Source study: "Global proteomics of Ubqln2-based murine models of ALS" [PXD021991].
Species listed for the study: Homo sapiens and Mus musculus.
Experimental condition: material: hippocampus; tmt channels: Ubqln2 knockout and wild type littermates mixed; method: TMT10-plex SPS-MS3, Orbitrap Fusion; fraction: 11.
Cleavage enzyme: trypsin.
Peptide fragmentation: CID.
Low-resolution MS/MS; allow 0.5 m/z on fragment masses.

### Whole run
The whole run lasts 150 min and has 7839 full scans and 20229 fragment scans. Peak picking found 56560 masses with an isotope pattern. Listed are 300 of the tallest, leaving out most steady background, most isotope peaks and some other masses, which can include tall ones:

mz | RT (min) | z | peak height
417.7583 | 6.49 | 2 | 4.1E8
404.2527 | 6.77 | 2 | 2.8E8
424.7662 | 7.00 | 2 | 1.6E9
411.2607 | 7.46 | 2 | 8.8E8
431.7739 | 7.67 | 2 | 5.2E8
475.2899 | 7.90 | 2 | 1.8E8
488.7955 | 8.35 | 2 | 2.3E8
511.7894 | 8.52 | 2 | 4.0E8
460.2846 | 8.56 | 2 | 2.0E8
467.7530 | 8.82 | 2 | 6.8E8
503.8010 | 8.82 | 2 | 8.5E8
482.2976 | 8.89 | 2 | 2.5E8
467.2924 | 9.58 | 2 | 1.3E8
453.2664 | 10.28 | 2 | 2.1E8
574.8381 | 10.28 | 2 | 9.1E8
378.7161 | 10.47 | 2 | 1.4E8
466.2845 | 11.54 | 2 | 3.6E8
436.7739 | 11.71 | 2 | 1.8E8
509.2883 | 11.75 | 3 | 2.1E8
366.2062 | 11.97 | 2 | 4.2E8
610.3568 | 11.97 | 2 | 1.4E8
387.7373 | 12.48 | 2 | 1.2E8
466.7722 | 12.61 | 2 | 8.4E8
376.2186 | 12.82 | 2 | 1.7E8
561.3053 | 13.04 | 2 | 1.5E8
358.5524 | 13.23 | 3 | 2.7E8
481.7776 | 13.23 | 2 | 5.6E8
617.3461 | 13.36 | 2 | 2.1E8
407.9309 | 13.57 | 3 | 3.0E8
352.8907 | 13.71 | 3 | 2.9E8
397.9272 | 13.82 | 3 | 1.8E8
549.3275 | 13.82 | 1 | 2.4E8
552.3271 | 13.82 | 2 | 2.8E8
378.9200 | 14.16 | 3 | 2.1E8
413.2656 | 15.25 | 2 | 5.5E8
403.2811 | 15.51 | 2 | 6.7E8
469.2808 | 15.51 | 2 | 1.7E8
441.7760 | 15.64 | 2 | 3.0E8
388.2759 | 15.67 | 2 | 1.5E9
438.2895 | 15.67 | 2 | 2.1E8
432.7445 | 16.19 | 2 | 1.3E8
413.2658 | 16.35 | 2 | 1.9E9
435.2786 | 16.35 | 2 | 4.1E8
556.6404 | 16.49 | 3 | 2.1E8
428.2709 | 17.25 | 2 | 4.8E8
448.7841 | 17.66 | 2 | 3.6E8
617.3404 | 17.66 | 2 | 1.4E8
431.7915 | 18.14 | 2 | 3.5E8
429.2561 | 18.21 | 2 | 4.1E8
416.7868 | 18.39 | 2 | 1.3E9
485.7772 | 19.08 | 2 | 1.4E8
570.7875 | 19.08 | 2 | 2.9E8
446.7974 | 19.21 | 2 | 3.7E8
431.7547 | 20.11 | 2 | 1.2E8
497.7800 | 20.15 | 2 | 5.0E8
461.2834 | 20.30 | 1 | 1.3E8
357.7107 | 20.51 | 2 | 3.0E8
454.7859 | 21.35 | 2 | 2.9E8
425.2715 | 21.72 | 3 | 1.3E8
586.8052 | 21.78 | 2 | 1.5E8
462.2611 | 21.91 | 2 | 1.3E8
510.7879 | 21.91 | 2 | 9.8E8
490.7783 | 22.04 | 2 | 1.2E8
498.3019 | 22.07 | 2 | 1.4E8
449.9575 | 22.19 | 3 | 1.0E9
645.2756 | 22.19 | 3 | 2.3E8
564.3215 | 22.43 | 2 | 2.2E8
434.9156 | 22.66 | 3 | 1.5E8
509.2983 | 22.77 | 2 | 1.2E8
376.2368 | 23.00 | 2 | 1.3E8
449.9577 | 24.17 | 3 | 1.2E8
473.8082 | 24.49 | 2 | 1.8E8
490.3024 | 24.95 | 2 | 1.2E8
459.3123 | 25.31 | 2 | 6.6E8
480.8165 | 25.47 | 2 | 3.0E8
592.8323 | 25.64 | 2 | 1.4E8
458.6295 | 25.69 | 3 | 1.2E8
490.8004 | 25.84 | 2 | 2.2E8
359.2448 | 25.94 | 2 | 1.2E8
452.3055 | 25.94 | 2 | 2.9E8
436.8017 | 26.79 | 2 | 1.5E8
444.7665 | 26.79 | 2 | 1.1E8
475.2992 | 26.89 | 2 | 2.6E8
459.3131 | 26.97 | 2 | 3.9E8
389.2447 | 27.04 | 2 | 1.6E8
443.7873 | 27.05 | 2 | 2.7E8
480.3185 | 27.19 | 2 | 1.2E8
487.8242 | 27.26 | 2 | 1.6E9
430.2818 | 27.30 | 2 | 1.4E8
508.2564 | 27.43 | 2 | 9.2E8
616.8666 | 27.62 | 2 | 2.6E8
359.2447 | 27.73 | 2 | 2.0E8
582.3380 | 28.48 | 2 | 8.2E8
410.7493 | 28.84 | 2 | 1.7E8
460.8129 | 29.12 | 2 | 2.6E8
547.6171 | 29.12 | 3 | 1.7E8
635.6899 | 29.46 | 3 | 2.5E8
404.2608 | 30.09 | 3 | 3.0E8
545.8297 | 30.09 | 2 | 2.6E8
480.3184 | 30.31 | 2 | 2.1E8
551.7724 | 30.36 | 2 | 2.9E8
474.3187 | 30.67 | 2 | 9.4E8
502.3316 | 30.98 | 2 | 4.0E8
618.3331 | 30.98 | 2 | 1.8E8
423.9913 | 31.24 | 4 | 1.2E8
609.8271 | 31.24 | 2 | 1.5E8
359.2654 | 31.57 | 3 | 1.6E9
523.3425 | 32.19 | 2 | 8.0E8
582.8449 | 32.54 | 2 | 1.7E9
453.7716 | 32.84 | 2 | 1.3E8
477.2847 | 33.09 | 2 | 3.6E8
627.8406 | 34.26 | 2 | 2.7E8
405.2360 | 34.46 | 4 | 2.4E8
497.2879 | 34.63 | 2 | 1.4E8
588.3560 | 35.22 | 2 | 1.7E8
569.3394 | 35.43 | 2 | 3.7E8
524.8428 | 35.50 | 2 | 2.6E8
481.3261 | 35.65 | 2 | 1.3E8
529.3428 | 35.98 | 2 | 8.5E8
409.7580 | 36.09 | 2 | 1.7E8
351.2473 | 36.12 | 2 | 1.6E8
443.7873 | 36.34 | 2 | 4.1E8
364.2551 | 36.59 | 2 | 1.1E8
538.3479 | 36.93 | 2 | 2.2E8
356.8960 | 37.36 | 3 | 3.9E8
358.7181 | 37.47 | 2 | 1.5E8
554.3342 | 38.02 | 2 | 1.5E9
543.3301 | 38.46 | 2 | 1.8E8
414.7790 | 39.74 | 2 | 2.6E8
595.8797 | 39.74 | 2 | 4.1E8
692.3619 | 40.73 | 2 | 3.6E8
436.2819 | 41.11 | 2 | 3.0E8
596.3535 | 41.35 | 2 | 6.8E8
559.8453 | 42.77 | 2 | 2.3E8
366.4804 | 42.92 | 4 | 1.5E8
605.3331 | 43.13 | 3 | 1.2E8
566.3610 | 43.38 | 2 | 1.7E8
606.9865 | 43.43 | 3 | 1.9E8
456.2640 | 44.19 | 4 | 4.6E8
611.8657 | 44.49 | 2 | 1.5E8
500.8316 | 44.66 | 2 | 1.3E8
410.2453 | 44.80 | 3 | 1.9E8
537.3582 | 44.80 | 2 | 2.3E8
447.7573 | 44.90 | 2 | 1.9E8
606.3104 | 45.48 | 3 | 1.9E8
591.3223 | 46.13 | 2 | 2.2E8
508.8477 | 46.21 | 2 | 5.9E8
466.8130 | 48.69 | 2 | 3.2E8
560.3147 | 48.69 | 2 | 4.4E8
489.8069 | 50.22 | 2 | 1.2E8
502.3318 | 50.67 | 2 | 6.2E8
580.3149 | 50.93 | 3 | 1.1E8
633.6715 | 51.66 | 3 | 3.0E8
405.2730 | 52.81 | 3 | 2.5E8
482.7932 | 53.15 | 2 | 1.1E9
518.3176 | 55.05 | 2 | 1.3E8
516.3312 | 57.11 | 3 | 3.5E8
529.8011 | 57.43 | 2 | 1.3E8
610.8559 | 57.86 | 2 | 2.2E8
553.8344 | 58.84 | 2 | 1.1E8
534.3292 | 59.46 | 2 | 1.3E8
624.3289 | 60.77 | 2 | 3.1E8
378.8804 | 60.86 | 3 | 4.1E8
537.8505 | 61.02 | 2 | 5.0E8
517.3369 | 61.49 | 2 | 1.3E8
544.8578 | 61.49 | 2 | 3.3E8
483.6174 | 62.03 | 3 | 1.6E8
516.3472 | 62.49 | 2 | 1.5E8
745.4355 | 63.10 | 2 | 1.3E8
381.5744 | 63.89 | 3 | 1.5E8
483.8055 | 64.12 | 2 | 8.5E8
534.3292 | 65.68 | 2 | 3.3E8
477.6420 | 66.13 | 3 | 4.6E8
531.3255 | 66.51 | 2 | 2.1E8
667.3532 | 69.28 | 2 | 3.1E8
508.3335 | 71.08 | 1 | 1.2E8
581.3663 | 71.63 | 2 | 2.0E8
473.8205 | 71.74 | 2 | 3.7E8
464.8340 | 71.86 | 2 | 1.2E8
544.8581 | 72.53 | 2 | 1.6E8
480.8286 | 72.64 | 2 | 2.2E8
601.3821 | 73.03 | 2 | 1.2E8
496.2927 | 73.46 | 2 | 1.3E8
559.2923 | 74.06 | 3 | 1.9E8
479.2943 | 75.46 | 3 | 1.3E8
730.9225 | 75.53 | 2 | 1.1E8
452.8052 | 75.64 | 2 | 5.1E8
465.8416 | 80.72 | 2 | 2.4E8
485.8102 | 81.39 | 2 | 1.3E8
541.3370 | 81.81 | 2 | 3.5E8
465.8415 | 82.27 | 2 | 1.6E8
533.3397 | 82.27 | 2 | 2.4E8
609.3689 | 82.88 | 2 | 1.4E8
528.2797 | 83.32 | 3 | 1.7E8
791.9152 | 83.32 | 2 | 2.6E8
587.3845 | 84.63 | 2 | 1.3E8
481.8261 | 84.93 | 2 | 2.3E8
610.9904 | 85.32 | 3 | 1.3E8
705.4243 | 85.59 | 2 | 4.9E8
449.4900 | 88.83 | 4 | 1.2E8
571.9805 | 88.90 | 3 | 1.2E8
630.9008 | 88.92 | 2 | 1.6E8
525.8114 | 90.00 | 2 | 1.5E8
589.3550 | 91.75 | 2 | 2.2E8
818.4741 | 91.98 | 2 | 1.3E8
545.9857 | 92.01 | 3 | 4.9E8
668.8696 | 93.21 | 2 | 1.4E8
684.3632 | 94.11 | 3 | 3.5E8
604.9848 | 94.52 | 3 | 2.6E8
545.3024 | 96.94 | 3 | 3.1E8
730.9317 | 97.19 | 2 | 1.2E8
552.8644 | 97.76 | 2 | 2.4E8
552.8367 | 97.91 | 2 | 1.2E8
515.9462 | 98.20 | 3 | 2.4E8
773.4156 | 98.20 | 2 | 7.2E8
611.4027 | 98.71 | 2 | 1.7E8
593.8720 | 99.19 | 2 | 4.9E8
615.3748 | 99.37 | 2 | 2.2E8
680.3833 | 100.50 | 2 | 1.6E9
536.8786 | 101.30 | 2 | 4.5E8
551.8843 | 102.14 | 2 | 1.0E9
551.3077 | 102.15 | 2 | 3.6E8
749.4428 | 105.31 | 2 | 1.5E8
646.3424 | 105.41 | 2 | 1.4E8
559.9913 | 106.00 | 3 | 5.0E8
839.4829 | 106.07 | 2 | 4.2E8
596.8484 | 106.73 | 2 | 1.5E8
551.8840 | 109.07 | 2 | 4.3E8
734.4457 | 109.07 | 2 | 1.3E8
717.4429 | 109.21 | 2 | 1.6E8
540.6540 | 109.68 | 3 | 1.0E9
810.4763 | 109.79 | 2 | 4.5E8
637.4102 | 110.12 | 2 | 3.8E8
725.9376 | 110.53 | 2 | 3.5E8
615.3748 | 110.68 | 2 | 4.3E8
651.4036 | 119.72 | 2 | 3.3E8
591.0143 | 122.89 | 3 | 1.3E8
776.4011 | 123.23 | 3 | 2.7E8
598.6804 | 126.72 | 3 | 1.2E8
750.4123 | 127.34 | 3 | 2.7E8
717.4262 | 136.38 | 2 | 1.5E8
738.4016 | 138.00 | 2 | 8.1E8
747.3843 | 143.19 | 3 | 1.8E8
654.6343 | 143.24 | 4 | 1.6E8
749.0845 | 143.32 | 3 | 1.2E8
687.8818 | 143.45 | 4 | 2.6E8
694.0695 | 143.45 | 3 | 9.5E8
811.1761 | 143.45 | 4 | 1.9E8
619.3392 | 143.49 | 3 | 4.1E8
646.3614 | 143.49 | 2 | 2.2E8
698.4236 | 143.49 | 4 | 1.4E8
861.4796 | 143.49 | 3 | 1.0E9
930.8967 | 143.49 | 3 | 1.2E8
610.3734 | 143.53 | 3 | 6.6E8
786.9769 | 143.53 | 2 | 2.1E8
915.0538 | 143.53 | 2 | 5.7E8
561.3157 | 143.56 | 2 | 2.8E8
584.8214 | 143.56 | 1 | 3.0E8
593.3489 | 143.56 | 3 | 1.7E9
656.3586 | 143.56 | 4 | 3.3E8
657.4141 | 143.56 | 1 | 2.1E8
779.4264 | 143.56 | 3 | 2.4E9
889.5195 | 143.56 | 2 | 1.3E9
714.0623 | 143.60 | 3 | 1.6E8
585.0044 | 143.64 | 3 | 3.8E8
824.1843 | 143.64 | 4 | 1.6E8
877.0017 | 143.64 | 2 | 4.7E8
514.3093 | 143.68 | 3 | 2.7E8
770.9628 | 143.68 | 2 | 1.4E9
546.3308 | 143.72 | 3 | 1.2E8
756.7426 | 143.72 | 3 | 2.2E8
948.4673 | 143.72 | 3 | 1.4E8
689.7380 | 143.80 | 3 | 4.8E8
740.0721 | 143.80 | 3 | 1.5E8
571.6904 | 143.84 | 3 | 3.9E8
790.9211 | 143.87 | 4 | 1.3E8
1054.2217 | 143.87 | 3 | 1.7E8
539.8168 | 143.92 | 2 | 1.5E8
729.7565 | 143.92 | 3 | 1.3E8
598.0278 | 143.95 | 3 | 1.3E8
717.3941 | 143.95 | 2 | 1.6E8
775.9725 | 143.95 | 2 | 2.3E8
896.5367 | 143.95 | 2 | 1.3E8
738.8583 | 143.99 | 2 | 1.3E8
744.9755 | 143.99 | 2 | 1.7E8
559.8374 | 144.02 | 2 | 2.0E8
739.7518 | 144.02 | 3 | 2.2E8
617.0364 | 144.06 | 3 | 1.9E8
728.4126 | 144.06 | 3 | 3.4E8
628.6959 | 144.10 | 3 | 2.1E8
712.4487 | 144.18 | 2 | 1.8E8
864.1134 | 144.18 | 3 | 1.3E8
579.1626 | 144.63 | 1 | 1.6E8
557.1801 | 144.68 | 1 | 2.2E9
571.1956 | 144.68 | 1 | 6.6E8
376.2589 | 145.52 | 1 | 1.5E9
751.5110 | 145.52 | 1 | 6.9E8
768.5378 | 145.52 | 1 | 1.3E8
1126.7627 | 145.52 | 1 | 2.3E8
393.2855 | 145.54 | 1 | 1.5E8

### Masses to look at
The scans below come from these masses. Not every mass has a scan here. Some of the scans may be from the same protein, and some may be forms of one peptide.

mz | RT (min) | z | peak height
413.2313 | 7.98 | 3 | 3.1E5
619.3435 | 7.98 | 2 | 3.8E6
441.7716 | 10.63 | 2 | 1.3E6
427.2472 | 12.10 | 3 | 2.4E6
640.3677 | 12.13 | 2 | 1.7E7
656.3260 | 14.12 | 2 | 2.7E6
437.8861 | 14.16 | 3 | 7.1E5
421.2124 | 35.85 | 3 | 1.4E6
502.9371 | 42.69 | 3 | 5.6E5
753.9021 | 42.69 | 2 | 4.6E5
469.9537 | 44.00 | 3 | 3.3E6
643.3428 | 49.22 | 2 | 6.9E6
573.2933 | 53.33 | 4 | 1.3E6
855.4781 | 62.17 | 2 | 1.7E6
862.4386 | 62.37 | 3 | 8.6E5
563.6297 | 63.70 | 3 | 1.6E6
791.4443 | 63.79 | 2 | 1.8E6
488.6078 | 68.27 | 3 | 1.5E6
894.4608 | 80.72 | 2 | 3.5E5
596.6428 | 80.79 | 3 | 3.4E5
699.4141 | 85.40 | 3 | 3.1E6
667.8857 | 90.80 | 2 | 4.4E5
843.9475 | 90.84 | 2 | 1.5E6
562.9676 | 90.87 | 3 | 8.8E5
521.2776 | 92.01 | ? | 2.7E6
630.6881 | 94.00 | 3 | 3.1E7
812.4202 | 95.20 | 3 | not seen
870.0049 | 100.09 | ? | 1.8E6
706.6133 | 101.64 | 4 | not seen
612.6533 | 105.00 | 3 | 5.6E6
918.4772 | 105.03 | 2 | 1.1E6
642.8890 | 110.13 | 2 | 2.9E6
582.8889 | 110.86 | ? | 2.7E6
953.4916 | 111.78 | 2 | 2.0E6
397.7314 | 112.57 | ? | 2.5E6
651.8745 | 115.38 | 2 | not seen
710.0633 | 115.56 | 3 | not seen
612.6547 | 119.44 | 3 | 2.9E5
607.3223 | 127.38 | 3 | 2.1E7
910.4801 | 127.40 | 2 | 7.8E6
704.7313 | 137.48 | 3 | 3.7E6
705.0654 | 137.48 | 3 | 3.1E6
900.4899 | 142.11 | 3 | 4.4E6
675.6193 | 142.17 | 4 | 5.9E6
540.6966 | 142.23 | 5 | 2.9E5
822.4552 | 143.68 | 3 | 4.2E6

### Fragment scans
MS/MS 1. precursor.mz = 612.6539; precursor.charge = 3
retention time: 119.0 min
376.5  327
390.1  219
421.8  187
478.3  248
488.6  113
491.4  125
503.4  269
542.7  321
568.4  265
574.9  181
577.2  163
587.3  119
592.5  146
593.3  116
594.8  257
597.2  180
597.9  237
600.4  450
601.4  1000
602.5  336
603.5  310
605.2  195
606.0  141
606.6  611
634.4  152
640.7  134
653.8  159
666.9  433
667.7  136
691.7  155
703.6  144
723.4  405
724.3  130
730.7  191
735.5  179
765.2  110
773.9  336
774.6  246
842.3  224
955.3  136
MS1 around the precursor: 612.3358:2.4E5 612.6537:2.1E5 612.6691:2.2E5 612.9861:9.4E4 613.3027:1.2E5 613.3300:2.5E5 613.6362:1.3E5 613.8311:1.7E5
Candidates:
- [TMT6plex]-ESPADLLEM[Oxidation]NDK[TMT6plex], 0.90
Fragment ions: 606.6 precursor-H2O+++, 376.5 y4++ or y1, 542.7 b8++, 478.3 b7++, 842.3 b6, 605.2 y3, 421.8 b6++, 955.3 b7, 491.4 y2, 587.3 y3-H2O

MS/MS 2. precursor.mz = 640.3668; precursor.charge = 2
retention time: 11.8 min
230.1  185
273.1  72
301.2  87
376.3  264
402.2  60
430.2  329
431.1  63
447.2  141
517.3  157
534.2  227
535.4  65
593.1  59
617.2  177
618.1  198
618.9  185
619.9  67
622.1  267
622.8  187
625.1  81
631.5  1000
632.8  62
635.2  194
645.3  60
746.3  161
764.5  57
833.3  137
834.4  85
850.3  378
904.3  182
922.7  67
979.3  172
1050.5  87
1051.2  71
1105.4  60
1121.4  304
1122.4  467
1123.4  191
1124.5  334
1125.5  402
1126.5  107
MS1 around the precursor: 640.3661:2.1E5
Candidates:
- [TMT6plex]-AESQTSAK[TMT6plex], 0.99
Fragment ions: 631.5 precursor-H2O++, 850.3 y6, 430.2 b2, 376.3 y1, 534.2 y3, 635.2 y4, 904.3 b7, 979.3 y7, 746.3 b5, 517.3 b3 or y3-NH3, 447.2 y2, 833.3 b6, 301.2 b1, 834.4 b6 iso1, 273.1 a1, 535.4 y3 iso1, 431.1 b2 iso1, 402.2 a2, 645.3 b4

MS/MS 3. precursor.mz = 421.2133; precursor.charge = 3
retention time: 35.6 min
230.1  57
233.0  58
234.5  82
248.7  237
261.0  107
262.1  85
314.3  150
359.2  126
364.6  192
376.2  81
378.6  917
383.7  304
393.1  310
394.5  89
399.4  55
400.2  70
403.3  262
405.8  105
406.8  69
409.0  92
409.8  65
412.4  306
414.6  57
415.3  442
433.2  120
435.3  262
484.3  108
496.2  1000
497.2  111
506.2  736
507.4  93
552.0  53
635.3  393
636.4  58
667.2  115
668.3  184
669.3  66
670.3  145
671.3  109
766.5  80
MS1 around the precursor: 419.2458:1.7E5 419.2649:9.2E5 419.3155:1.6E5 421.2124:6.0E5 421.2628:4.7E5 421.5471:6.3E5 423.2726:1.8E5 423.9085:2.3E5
Candidates:
- [TMT6plex]-EHMELMSR, 0.99
Fragment ions: 496.2 b2, 378.6 b4++, 506.2 y4, 415.3 precursor-H2O+++, 635.3 y5, 393.1 y3, 383.7 y6++, 435.3 b5++, 248.7 b2++, 314.3 b3++, 359.2 b1, 497.2 b2 iso1, 507.4 y4 iso1, 262.1 y2, 636.4 y5 iso1

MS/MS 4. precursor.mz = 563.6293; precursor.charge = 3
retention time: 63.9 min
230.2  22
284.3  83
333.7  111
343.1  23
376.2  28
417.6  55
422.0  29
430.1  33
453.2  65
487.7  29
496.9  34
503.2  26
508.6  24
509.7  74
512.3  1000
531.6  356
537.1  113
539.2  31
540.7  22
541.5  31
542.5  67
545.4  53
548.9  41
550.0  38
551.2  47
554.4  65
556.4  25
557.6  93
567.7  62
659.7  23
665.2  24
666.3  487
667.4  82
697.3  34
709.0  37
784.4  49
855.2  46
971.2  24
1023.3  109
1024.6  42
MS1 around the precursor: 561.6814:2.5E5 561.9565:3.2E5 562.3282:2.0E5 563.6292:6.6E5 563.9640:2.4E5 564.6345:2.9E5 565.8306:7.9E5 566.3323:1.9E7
Candidates:
- [TMT6plex]-ISHVPAASFQSC[Carbamidomethyl]R, 0.99
Fragment ions: 512.3 y9++, 666.3 b4, 333.7 b4++, 1023.3 y9, 557.6 precursor-H2O+++, 284.3 b3++, 667.4 b4 iso1, 453.2 b7++, 417.6 b6++, 784.4 y6, 855.2 y7, 496.9 b8++, 697.3 y5, 430.1 b2, 539.2 a3, 422.0 y3, 343.1 b1

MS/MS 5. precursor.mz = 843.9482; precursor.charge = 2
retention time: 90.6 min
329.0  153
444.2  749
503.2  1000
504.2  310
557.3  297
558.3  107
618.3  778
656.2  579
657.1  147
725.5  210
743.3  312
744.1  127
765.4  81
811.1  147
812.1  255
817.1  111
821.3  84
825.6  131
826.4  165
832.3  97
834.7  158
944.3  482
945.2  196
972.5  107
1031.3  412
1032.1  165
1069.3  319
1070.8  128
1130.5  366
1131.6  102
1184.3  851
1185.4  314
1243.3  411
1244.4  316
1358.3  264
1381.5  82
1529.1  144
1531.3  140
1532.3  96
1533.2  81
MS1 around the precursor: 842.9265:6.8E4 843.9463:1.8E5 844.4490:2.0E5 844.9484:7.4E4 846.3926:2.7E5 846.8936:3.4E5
Candidates:
- [TMT6plex]-VDIVSPGGDN[Deamidated]AGSLR, 0.98
Fragment ions: 503.2 y5, 1184.3 b10, 618.3 y6, 444.2 b2, 656.2 b4, 944.3 y10, 1031.3 y11, 1243.3 y13, 1130.5 y12, 1069.3 b9, 1244.4 y13 iso1, 1185.4 b10 iso1, 743.3 b5, 504.2 y5 iso1, 557.3 b3, 1358.3 y14, 725.5 b5-H2O, 945.2 y10 iso1, 834.7 precursor-H2O++, 329.0 b1, 657.1 b4 iso1, 558.3 b3 iso1, 1131.6 y12 iso1, 1381.5 b13-H2O

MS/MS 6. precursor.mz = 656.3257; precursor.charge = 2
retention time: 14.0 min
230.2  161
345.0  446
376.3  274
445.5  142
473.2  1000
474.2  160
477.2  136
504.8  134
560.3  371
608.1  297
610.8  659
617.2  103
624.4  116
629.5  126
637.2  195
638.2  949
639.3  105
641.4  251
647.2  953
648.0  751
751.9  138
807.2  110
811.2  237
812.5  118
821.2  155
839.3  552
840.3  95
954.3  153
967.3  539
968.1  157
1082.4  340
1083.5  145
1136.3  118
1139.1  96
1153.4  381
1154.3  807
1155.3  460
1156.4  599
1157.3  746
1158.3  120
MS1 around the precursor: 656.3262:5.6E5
Candidates:
- [TMT6plex]-DC[Carbamidomethyl]C[Carbamidomethyl]SSPK[TMT6plex], 0.99
Fragment ions: 473.2 y2, 839.3 b5, 967.3 y6, 345.0 b1, 560.3 y3, 376.3 y1, 811.2 a5, 637.2 a3, 474.2 y2 iso1, 821.2 b5-H2O, 477.2 a2, 807.2 y5, 840.3 b5 iso1

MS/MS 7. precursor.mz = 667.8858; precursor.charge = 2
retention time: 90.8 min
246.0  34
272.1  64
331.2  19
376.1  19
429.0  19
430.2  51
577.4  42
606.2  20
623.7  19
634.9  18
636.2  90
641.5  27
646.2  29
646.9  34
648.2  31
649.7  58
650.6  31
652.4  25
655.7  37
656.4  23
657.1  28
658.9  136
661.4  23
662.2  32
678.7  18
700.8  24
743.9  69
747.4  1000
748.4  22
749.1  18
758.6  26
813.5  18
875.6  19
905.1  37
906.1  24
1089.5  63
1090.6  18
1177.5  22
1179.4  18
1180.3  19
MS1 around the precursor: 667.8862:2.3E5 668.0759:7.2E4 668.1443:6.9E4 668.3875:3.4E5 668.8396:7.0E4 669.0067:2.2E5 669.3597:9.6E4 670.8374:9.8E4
Candidates:
- [TMT6plex]-TVFVGNLEAR, 0.90
Fragment ions: 658.9 precursor-H2O++, 1089.5 b8, 430.2 b2, 577.4 b3, 246.0 y2, 648.2 a4, 331.2 b1, 1090.6 b8 iso1

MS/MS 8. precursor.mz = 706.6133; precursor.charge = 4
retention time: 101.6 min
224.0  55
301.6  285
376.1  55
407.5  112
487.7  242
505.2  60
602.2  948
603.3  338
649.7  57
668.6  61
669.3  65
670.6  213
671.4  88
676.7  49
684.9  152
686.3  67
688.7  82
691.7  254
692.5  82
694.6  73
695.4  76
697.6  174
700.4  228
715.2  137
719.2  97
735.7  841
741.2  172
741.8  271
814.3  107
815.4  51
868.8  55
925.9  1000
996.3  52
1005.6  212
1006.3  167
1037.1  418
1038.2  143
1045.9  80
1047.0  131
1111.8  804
Candidates:
- [TMT6plex]-EAGGNGVPGSSQLHSELPGSMPEK[TMT6plex], 0.90
Fragment ions: 925.9 b17++, 602.2 y3, 1111.8 b21++, 1037.1 b20-H2O++, 603.3 y3 iso1, 301.6 y3++, 487.7 y7++, 670.6 y17+++, 1005.6 y17++, 715.2 b6, 814.3 b7, 692.5 b13++, 1045.9 b20++ or y18-H2O++, 505.2 y2, 868.8 b16++, 376.1 y1, 815.4 b7 iso1

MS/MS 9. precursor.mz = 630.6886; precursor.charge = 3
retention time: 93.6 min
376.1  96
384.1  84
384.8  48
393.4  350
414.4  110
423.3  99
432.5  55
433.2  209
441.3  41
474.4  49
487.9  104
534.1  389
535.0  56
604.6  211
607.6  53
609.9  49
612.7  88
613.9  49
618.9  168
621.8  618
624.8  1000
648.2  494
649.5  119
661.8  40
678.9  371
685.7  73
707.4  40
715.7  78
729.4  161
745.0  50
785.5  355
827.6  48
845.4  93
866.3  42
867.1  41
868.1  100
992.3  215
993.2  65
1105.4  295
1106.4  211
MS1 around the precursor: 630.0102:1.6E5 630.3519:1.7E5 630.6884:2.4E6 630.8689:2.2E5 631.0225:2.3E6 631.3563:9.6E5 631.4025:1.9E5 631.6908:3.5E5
Candidates:
- [TMT6plex]-ASLENTFIHNTGK[TMT6plex], 0.99
Fragment ions: 624.8 precursor-H2O+++, 621.8 b9++, 648.2 y4, 534.1 y3, 678.9 b10++, 393.4 y5++, 1105.4 b8, 992.3 b7, 1106.4 b8 iso1, 433.2 y2, 729.4 b11++, 487.9 b7-H2O++, 423.3 b6++, 376.1 y1, 845.4 b6, 612.7 b9-H2O++, 993.2 b7 iso1, 535.0 y3 iso1

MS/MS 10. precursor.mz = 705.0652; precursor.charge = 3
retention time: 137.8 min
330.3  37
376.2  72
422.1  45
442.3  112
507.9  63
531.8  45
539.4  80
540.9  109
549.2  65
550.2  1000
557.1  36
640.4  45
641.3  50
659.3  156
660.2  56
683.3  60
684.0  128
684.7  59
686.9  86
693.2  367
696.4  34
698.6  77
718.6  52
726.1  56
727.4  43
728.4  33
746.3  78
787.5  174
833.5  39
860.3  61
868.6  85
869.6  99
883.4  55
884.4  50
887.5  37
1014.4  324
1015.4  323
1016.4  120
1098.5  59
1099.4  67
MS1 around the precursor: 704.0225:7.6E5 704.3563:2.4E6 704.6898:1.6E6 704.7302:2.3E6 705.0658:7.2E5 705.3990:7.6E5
Candidates:
- [TMT6plex]-SIPNLEMPPASSPVSK[TMT6plex] isolated at M+1, 0.90
Fragment ions: 550.2 y9++, 1014.4 b7, 659.3 y4, 684.0 b11++, 442.3 b6++, 540.9 y9-H2O++, 868.6 b15++, 746.3 y5, 376.2 y1, 1098.5 y9, 660.2 y4 iso1, 883.4 b6, 640.4 b10++, 330.3 y4++

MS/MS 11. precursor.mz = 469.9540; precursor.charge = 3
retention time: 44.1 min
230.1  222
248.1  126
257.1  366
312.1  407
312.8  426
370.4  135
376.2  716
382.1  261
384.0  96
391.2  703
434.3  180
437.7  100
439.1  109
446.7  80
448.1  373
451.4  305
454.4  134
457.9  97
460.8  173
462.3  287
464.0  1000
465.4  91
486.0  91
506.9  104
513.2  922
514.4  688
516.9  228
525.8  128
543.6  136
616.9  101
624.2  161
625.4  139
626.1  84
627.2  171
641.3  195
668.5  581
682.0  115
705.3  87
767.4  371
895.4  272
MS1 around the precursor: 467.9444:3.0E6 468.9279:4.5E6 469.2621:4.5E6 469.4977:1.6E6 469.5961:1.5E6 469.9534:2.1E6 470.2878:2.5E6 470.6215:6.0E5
Candidates:
- [TMT6plex]-GNLPGVQHK[TMT6plex], 0.99
Fragment ions: 464.0 precursor-H2O+++, 513.2 y2, 376.2 y1, 448.1 b7++ or y6++, 767.4 b6, 257.1 y2++, 895.4 b7, 516.9 b8++, 641.3 y3

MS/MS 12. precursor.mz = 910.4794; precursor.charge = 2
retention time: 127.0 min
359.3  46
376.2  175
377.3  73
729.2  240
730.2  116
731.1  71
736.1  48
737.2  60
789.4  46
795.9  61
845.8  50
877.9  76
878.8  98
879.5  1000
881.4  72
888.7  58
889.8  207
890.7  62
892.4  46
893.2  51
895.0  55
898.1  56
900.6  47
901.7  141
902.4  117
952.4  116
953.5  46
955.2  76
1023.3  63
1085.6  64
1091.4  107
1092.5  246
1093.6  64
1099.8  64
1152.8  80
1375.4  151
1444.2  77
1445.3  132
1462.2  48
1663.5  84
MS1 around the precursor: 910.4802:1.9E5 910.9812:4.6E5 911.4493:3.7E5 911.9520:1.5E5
Candidates:
- [TMT6plex]-ESPADLLEMNDK[TMT6plex], 0.90
Fragment ions: 729.2 b5, 376.2 y1, 902.4 precursor-NH3++, 730.2 b5 iso1, 1091.4 y7, 955.2 b7, 736.1 y4

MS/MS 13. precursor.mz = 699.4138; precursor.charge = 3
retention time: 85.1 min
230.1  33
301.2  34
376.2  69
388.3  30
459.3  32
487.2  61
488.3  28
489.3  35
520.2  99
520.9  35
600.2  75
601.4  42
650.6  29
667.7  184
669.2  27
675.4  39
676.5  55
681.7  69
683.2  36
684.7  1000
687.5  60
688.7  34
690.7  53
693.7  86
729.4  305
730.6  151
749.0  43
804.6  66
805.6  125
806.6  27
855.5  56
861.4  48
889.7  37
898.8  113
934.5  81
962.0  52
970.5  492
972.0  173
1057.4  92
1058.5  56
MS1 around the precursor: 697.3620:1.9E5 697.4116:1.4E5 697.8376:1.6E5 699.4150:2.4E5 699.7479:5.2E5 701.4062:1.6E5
Candidates:
- [TMT6plex]-ASVLEPGRPASAGNALK[TMT6plex], 0.99
Fragment ions: 684.7 y12++, 729.4 b5, 805.6 y14++, 898.8 y16++, 520.2 b8++ or y9-H2O++, 1057.4 y9, 693.7 precursor-H2O+++, 600.2 b4, 376.2 y1, 804.6 b15++, 487.2 b3, 1058.5 y9 iso1, 749.0 y13++, 683.2 b12++, 489.3 y2, 301.2 b1, 459.3 a3, 388.3 b2

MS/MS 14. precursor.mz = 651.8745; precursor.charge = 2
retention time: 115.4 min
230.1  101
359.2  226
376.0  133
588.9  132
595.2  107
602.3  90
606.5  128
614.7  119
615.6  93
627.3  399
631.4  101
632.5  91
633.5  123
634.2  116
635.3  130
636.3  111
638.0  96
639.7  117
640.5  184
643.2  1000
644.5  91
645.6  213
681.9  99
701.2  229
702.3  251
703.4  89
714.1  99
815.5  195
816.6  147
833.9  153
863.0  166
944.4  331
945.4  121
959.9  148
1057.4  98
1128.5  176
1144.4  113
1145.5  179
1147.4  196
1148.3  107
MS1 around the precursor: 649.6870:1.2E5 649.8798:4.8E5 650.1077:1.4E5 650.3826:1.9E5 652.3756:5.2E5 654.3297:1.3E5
Candidates:
- [TMT6plex]-NNMLLELAR, 0.99
Fragment ions: 643.2 precursor-H2O++, 944.4 b6, 702.3 b4, 359.2 y3, 815.5 b5, 1128.5 b8, 945.4 b6 iso1, 1057.4 b7, 703.4 b4 iso1

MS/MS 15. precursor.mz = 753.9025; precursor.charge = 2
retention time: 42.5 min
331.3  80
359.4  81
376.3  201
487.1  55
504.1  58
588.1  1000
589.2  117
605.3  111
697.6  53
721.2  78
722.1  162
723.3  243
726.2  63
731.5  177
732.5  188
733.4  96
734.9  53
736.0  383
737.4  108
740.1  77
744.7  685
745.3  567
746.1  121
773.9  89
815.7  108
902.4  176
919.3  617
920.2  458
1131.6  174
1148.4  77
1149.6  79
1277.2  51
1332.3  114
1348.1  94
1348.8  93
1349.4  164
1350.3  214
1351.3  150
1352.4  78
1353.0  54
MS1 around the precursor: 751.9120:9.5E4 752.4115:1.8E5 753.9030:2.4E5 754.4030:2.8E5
Candidates:
- [TMT6plex]-ENDWQTQK[TMT6plex], 0.99
Fragment ions: 588.1 b3, 744.7 precursor-H2O++, 919.3 y5, 920.2 y5 iso1, 376.3 y1, 902.4 b5, 1131.6 b7, 589.2 b3 iso1, 605.3 y3, 331.3 a1, 1148.4 y7, 504.1 y2, 487.1 y2-NH3

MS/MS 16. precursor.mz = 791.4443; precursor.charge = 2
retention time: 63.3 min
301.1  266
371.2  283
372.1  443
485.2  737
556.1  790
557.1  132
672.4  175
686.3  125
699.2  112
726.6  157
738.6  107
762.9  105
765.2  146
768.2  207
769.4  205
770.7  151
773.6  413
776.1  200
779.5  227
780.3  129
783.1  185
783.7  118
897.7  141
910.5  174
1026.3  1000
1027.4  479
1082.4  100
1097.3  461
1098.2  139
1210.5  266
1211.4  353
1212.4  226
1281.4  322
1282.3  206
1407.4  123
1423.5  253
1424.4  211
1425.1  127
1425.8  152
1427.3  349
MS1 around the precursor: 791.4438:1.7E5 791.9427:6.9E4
Candidates:
- [TMT6plex]-AALAPQEATEPVR, 0.99
Fragment ions: 1026.3 y9, 556.1 b4, 485.2 b3, 1027.4 y9 iso1, 1097.3 y10, 372.1 b2, 1211.4 b10, 1281.4 y12, 371.2 y3, 301.1 b1, 1210.5 y11, 1212.4 b10 iso1, 1282.3 y12 iso1, 672.4 y6, 910.5 b7, 1098.2 y10 iso1, 557.1 b4 iso1, 1407.4 b12, 1082.4 b9

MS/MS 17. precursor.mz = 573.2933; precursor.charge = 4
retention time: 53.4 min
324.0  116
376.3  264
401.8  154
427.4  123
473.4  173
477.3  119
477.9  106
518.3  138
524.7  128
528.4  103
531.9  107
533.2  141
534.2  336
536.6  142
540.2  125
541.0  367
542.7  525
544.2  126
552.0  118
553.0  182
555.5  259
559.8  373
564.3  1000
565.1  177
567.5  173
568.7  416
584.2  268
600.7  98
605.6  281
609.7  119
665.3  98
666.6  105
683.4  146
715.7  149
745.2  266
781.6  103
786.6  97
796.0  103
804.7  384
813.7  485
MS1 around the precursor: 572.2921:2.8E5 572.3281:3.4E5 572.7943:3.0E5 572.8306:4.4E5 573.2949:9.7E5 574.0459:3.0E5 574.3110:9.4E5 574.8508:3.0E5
Candidates:
- [TMT6plex]-EPQVSTTTHYN[Deamidated]HMGTK[TMT6plex], 0.95
Fragment ions: 542.7 b12+++, 813.7 b12++, 568.7 precursor-H2O++++, 804.7 y12++, 541.0 y7++, 534.2 y3, 584.2 b3, 745.2 b11++, 376.3 y1, 401.8 y5++, 683.4 b4, 477.3 y2, 665.3 y4

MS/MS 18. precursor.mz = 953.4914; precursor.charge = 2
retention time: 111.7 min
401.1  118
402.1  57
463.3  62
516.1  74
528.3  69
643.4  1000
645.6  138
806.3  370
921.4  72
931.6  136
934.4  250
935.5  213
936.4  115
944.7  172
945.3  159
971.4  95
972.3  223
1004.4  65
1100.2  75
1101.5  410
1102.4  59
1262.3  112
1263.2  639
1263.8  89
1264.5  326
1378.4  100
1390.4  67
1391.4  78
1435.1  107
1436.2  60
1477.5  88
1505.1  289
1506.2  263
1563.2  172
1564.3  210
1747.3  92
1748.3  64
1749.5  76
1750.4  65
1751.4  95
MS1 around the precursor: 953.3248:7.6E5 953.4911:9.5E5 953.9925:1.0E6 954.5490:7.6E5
Candidates:
- [TMT6plex]-IGAGDYQPTEQ[Deamidated]DILR, 0.75
- [TMT6plex]-IGAGDYQ[Deamidated]PTEQDILR, 0.15
The doubt is over which residue is modified.
Fragment ions for the first candidate: 643.4 b5, 1263.2 y10, 806.3 b6, 934.4 b7, 972.3 y8, 944.7 precursor-H2O++, 945.3 precursor-NH3++, 401.1 y3, 1378.4 y11, 1477.5 a12, 1100.2 y9, 516.1 y4, 528.3 b4, 1390.4 b11

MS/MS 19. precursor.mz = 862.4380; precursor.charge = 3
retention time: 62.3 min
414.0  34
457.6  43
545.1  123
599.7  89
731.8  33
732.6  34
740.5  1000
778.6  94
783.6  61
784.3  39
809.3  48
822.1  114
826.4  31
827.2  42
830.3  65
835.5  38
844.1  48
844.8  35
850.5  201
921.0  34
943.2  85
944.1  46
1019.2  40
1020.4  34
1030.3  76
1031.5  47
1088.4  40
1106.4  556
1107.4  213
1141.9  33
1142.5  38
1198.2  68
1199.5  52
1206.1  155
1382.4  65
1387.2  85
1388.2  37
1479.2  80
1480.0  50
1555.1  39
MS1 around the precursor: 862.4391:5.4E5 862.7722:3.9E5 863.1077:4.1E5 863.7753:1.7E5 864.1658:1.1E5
Candidates:
- [TMT6plex]-AAPTTSSSSSPPSPASPTSLNQGAR, 0.90
Fragment ions: 740.5 y15++, 1106.4 b10, 1206.1 b24++, 545.1 y5, 822.1 b16++, 778.6 b15++, 599.7 y12++, 943.2 y9, 1030.3 y10, 1382.4 y14, 783.6 y16++, 944.1 y9 iso1, 1088.4 b10-H2O, 1019.2 b9, 921.0 b18++, 414.0 y4-NH3, 1141.9 b22++

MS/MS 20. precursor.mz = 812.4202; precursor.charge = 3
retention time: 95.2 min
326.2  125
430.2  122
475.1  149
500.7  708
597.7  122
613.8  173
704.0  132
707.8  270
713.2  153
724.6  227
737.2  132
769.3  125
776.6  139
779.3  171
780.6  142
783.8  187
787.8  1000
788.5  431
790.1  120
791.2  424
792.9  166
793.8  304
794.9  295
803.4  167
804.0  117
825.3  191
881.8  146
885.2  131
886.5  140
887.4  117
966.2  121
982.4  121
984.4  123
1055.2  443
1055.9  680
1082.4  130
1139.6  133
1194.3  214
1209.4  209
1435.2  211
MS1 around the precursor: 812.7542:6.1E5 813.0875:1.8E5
Candidates: unidentified

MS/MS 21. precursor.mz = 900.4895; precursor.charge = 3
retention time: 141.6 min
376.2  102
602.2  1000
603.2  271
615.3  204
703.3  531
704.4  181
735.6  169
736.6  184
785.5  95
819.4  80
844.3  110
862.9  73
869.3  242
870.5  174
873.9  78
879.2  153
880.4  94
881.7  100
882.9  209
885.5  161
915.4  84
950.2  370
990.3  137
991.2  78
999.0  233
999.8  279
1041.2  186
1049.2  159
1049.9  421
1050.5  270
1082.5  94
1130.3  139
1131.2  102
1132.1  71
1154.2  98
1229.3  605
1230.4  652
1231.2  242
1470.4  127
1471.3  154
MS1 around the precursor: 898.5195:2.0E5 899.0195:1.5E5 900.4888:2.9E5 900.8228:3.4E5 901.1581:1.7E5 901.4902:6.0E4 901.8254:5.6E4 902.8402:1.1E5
Candidates:
- [TMT6plex]-SLEGEVASQVPNTLNEVTPEK[TMT6plex], 0.90
Fragment ions: 602.2 y3, 1229.3 b10, 703.3 y4, 1049.9 b18++, 603.2 y3 iso1, 999.0 b17++, 615.3 b10++, 704.4 y4 iso1, 735.6 y11++, 885.5 b15++, 1130.3 b9, 1470.4 y11, 844.3 b6, 1131.2 b9 iso1, 376.2 y1, 785.5 y12++, 915.4 b7

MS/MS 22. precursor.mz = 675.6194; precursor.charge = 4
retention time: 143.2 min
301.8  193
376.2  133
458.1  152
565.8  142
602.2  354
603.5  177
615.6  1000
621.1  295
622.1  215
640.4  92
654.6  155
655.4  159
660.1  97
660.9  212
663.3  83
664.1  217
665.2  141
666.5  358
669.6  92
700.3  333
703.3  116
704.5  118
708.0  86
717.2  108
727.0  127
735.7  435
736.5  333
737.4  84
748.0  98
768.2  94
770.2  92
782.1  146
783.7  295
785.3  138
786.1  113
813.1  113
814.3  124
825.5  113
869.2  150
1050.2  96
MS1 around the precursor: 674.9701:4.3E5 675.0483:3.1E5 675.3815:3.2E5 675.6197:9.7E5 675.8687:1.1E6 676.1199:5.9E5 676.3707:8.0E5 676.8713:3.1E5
Same neutral mass as scan 21, in a different charge state, but 2 min later. The peaks in common include scan 21's b10++, y1, y3, y4 and y11++.
Candidates:
- [TMT6plex]-SLEGEVASQVPNTLNEVTPEK[TMT6plex], 0.90
Fragment ions: 615.6 b10++, 735.7 y11++, 602.2 y3, 664.1 b11++, 301.8 y3++, 785.3 y12++ or y5-NH3, 376.2 y1, 703.3 y4

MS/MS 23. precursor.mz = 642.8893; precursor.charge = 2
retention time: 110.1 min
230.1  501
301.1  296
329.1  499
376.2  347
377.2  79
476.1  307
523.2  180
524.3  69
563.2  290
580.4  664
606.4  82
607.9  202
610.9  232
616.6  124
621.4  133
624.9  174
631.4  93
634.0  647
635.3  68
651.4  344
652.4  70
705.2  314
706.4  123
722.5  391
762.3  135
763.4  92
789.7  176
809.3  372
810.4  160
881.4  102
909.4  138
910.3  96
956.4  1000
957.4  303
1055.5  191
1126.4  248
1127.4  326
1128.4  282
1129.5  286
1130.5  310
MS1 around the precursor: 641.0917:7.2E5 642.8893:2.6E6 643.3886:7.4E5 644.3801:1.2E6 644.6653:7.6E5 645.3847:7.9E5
Candidates:
- [TMT6plex]-VFSAAGFK[TMT6plex], 0.99
Fragment ions: 956.4 y7, 580.4 y3, 634.0 precursor-H2O++, 329.1 b1, 722.5 y5, 809.3 y6, 376.2 y1, 651.4 y4, 705.2 b5, 476.1 b2, 957.4 y7 iso1, 301.1 a1, 563.2 b3, 523.2 y2, 810.4 y6 iso1, 909.4 b7, 762.3 b6, 706.4 b5 iso1, 881.4 a7, 910.3 b7 iso1, 377.2 y1 iso1, 652.4 y4 iso1, 524.3 y2 iso1

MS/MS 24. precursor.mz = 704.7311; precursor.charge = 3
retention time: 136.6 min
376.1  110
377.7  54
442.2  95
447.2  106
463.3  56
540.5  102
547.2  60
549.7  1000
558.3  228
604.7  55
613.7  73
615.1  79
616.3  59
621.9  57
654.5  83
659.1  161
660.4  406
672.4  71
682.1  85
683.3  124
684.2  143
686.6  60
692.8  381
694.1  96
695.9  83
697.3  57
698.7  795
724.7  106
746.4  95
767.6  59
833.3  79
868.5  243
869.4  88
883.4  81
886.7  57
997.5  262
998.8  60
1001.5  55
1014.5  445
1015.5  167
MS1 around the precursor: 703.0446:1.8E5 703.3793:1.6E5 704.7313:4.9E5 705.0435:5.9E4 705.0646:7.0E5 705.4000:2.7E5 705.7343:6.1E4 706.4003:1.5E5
Candidates:
- [TMT6plex]-SIPNLEMPPASSPVSK[TMT6plex], 0.99
Fragment ions: 549.7 y9++, 698.7 precursor-H2O+++, 1014.5 b7, 1015.5 b7 iso1, 684.2 b11++, 376.1 y1, 746.4 y5, 442.2 b6++, 883.4 b6, 833.3 y6, 615.1 y10++, 547.2 b8-H2O++, 463.3 y2, 1001.5 y8, 604.7 b9++, 377.7 b5++

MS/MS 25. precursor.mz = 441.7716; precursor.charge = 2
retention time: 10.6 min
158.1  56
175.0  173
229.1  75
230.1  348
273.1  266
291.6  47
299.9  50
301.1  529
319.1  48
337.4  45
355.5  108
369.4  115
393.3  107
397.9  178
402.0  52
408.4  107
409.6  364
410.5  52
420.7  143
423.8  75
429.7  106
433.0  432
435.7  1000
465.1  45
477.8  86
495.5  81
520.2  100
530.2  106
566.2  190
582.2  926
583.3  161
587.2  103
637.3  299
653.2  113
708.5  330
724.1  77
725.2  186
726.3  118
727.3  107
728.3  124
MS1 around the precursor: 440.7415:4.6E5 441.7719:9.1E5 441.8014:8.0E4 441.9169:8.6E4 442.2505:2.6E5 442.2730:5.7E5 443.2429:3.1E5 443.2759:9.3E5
Candidates:
- [TMT6plex]-APPAAAR, 0.98
Fragment ions: 582.2 y6, 301.1 b1, 433.0 precursor-H2O++, 708.5 b6, 637.3 b5, 273.1 a1, 566.2 b4, 397.9 b2, 175.0 y1, 583.3 y6 iso1, 229.1 y2-NH3, 158.1 y1-NH3, 299.9 y3-NH3, 291.6 y6++

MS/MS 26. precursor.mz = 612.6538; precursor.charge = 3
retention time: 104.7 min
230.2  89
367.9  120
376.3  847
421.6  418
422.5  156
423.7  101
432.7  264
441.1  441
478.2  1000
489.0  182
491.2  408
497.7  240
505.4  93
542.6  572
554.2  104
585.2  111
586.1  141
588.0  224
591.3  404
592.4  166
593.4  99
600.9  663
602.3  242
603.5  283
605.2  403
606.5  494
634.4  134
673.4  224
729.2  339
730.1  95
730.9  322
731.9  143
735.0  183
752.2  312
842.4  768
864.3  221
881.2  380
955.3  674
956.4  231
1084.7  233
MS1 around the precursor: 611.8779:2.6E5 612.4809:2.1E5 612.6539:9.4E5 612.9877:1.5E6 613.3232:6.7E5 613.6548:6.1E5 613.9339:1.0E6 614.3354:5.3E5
Same precursor as scan 1, but 14 min earlier. Shared peaks include scan 1's b6, b6++, b7, b7++, b8++, y2 and y3.
Candidates:
- [TMT6plex]-ESPADLLEM[Oxidation]NDK[TMT6plex], 0.99
Fragment ions: 478.2 b7++, 376.3 y1, 842.4 b6, 955.3 b7, 542.6 b8++, 606.5 precursor-H2O+++, 441.1 y5++, 421.6 b6++, 491.2 y2, 605.2 y3, 881.2 y5, 729.2 b5, 730.9 b11++, 752.2 y4, 497.7 y6++, 1084.7 b8, 956.4 b7 iso1, 673.4 b10++, 864.3 y5-NH3, 554.2 y7++, 730.1 b5 iso1

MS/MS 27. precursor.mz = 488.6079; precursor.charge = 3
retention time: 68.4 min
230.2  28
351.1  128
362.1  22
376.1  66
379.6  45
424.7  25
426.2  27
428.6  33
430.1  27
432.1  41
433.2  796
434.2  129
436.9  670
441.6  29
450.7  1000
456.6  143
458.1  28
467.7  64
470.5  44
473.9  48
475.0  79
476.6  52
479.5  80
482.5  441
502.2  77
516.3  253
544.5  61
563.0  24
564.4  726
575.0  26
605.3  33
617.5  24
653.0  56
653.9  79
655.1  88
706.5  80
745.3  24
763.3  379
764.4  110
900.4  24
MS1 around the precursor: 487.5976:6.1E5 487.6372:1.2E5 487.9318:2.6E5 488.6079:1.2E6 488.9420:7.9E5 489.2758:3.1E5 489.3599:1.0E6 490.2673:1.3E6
Candidates:
- [TMT6plex]-EVFTGHMGK[TMT6plex], 0.99
Fragment ions: 450.7 b6++, 433.2 y2, 564.4 y3, 482.5 precursor-H2O+++, 763.3 b5, 516.3 b7++, 434.2 y2 iso1, 351.1 y4++, 764.4 b5 iso1, 376.1 y1, 379.6 y5++, 605.3 b3, 441.6 b6-H2O++, 458.1 b2, 900.4 b6, 745.3 b5-H2O

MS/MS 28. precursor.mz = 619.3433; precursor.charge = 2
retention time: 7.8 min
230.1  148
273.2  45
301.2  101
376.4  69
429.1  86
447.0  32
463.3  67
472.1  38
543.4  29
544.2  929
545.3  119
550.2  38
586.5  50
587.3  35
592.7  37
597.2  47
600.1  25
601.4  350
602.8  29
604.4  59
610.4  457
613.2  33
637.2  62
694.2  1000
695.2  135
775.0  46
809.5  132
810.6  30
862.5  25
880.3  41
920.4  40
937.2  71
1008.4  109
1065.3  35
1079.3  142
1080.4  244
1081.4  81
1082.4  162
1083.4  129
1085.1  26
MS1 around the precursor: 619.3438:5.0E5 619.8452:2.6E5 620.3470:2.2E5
Candidates:
- [TMT6plex]-AQN[Deamidated]GSSSK[TMT6plex], 0.98
Fragment ions: 694.2 y5, 544.2 b3, 610.4 precursor-H2O++, 601.4 b4, 695.2 y5 iso1, 809.5 y6, 545.3 b3 iso1, 301.2 b1, 429.1 b2, 937.2 y7, 376.4 y1, 463.3 y2, 637.2 y4, 273.2 a1, 920.4 y7-NH3, 550.2 y3, 810.6 y6 iso1, 862.5 b7

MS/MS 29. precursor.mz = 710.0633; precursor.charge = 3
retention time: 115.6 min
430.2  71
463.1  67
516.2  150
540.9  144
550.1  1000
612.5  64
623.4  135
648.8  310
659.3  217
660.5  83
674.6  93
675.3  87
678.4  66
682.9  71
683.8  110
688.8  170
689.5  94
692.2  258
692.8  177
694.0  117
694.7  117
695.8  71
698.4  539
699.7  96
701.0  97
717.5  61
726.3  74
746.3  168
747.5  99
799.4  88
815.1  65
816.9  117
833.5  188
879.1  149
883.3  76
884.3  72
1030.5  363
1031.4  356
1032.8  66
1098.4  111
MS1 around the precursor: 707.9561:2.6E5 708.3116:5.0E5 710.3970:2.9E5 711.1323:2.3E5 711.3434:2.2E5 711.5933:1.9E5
Against scan 24, the neutral mass is about 16.00 Da heavier. The peaks in common include scan 24's b6, y2, y5 and y9++. Shifted by that mass, divided by the ion's charge: that scan's b7 to 1030.5, b11++ to 692.2, y10++ to 623.4.
Candidates:
- [TMT6plex]-SIPNLEM[Oxidation]PPASSPVSK[TMT6plex], 0.90
Fragment ions: 550.1 y9++, 1030.5 b7, 648.8 b10++, 692.2 b11++, 659.3 y4, 833.5 y6 or b14++, 746.3 y5, 623.4 y10++, 1098.4 y9, 883.3 b6, 682.9 b11-H2O++, 430.2 b2, 463.1 y2

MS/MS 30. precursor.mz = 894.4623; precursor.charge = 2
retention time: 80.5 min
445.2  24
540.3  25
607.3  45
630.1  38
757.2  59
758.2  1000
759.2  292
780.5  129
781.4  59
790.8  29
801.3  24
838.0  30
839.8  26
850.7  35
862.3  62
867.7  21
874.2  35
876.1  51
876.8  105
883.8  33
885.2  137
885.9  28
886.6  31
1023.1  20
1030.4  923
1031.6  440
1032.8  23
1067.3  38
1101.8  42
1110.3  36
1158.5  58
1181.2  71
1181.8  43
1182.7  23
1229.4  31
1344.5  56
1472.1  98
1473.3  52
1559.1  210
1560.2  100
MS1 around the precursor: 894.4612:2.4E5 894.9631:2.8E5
Candidates:
- [TMT6plex]-NTNAGAPPGTAYQSPL, 0.99
Fragment ions: 758.2 b6, 1030.4 y10, 1031.6 y10 iso1, 759.2 b6 iso1, 885.2 precursor-H2O++, 1158.5 y12, 1344.5 b12, 607.3 y5, 630.1 b4, 1110.3 b10, 1229.4 y13, 445.2 b2

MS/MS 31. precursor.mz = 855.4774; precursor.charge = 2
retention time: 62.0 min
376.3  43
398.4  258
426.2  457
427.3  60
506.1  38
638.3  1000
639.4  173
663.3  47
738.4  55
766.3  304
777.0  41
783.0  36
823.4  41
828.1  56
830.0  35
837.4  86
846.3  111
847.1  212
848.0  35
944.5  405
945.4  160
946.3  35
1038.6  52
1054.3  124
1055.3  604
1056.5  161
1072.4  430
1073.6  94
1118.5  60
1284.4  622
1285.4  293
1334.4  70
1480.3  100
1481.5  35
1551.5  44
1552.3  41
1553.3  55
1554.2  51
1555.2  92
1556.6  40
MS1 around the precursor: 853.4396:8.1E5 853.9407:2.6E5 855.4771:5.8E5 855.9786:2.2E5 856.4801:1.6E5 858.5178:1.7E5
Candidates:
- [TMT6plex]-PVPDQPPSASEK[TMT6plex], 0.99
Fragment ions: 638.3 b4, 1284.4 y10, 426.2 b2, 1072.4 y8, 944.5 y7, 766.3 b5, 1285.4 y10 iso1, 398.4 a2, 639.4 b4 iso1, 945.4 y7 iso1, 1054.3 y8-H2O, 1334.4 b11, 1118.5 b9, 427.3 b2 iso1, 738.4 a5, 663.3 y4, 376.3 y1, 506.1 b3-NH3

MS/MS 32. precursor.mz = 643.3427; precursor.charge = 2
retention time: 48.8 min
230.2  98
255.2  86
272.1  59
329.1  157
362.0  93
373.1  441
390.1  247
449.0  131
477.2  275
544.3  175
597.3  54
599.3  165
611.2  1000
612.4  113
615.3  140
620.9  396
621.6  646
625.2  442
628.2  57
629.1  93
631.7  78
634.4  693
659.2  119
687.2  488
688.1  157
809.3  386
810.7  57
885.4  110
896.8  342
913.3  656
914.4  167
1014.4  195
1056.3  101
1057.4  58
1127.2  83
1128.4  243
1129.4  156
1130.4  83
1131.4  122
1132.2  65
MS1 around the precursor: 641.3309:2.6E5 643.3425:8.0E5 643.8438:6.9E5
Candidates:
- [TMT6plex]-C[Carbamidomethyl]SPLPETPR, 0.98
Fragment ions: 634.4 precursor-H2O++, 913.3 b6, 687.2 b4, 373.1 y3, 809.3 y7, 477.2 b2, 390.1 b1, 1014.4 b7, 914.4 b6 iso1, 599.3 y5, 688.1 b4 iso1, 449.0 a2 or y8++, 659.2 a4, 885.4 a6, 362.0 a1, 255.2 y2-NH3, 272.1 y2

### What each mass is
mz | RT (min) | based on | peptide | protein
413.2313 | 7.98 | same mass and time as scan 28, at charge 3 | [TMT6plex]-AQN[Deamidated]GSSSK[TMT6plex] | Skt (or a close relative)
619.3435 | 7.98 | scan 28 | [TMT6plex]-AQN[Deamidated]GSSSK[TMT6plex] | Skt (or a close relative)
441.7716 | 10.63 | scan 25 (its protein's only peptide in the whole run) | [TMT6plex]-APPAAAR | Cadps2 (rests on one peptide)
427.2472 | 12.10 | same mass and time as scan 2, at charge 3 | [TMT6plex]-AESQTSAK[TMT6plex] | Gprin1
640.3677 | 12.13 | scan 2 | [TMT6plex]-AESQTSAK[TMT6plex] | Gprin1
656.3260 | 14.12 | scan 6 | [TMT6plex]-DC[Carbamidomethyl]C[Carbamidomethyl]SSPK[TMT6plex] | Gprin1
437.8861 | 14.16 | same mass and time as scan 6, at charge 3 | [TMT6plex]-DC[Carbamidomethyl]C[Carbamidomethyl]SSPK[TMT6plex] | Gprin1
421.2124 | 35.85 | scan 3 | [TMT6plex]-EHMELMSR | Daam2
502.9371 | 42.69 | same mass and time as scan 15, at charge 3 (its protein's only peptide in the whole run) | [TMT6plex]-ENDWQTQK[TMT6plex] | Tdp2 (rests on one peptide)
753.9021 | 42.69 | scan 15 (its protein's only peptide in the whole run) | [TMT6plex]-ENDWQTQK[TMT6plex] | Tdp2 (rests on one peptide)
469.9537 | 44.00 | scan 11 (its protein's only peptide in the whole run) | [TMT6plex]-GNLPGVQHK[TMT6plex] | P4ha1 (rests on one peptide)
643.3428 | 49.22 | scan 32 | [TMT6plex]-C[Carbamidomethyl]SPLPETPR | Gprin1
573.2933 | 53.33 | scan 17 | [TMT6plex]-EPQVSTTTHYN[Deamidated]HMGTK[TMT6plex] | Ptprz1
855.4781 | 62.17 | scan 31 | [TMT6plex]-PVPDQPPSASEK[TMT6plex] | Ctnnd2
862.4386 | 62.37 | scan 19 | [TMT6plex]-AAPTTSSSSSPPSPASPTSLNQGAR | Skt
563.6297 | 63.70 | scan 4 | [TMT6plex]-ISHVPAASFQSC[Carbamidomethyl]R | Rtn4r
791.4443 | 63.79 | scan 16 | [TMT6plex]-AALAPQEATEPVR | Gprin1
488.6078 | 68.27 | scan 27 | [TMT6plex]-EVFTGHMGK[TMT6plex] | Atp5f1b
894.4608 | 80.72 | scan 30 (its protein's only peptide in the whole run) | [TMT6plex]-NTNAGAPPGTAYQSPL | Ogdh (rests on one peptide)
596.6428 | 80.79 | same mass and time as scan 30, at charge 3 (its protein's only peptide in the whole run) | [TMT6plex]-NTNAGAPPGTAYQSPL | Ogdh (rests on one peptide)
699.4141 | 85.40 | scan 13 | [TMT6plex]-ASVLEPGRPASAGNALK[TMT6plex] | Rtn4r
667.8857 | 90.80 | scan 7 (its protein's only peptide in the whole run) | [TMT6plex]-TVFVGNLEAR | Rbm11 (rests on one peptide)
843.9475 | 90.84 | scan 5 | [TMT6plex]-VDIVSPGGDN[Deamidated]AGSLR | Gprin1
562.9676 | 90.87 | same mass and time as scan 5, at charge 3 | [TMT6plex]-VDIVSPGGDN[Deamidated]AGSLR | Gprin1
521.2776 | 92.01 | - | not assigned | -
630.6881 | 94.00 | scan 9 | [TMT6plex]-ASLENTFIHNTGK[TMT6plex] | Ptprz1
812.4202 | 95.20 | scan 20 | not assigned | -
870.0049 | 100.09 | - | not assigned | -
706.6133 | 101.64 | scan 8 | [TMT6plex]-EAGGNGVPGSSQLHSELPGSMPEK[TMT6plex] | Rtn3
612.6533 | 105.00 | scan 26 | [TMT6plex]-ESPADLLEM[Oxidation]NDK[TMT6plex] | Rtn3
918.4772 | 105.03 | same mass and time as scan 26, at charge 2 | [TMT6plex]-ESPADLLEM[Oxidation]NDK[TMT6plex] | Rtn3
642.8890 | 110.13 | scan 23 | [TMT6plex]-VFSAAGFK[TMT6plex] | Got1
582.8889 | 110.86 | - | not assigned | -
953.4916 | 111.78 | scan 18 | [TMT6plex]-IGAGDYQPTEQ[Deamidated]DILR (site uncertain) | Gnao1
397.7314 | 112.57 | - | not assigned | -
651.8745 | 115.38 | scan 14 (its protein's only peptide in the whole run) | [TMT6plex]-NNMLLELAR | Rnf181 (rests on one peptide)
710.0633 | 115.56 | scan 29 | [TMT6plex]-SIPNLEM[Oxidation]PPASSPVSK[TMT6plex] | Skt
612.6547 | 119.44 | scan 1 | [TMT6plex]-ESPADLLEM[Oxidation]NDK[TMT6plex] | Rtn3
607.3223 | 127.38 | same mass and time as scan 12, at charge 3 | [TMT6plex]-ESPADLLEMNDK[TMT6plex] | Rtn3
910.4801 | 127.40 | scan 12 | [TMT6plex]-ESPADLLEMNDK[TMT6plex] | Rtn3
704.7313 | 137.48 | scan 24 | [TMT6plex]-SIPNLEMPPASSPVSK[TMT6plex] | Skt
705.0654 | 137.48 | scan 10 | [TMT6plex]-SIPNLEMPPASSPVSK[TMT6plex] isolated at M+1 | Skt
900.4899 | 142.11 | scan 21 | [TMT6plex]-SLEGEVASQVPNTLNEVTPEK[TMT6plex] | Rtn3
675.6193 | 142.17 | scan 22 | [TMT6plex]-SLEGEVASQVPNTLNEVTPEK[TMT6plex] | Rtn3
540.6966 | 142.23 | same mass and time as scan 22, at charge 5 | [TMT6plex]-SLEGEVASQVPNTLNEVTPEK[TMT6plex] | Rtn3
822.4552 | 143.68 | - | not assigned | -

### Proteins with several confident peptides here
- Scans 1, 8, 12, 21, 22 and 26: 3 peptides of Reticulon-3 (Rtn3, Q9ES97). These scans cover residues 269-280, 410-433 and 529-549 of its 964 residues.
- Scans 2, 5, 6, 16 and 32: 5 peptides of G protein-regulated inducer of neurite outgrowth 1 (Gprin1, Q3UNH4). These scans cover residues 3-9, 56-64, 178-192, 626-633 and 821-833 of its 932 residues.
- Scans 4 and 13: 2 peptides of Reticulon-4 receptor (Rtn4r, Q99PI8). These scans cover residues 69-81 and 344-360 of its 473 residues.
- Scans 9 and 17: 2 peptides of Receptor-type tyrosine-protein phosphatase zeta (Ptprz1, B9EKR1). These scans cover residues 88-100 and 458-473 of its 2312 residues.
- Scans 10, 19, 24, 28 and 29: 3 peptides of Sickle tail protein (Skt, A2AQ25). These scans cover residues 1006-1021, 1890-1914 and 1929-1936 of its 1946 residues. 1 of the peptides could also come from a close relative.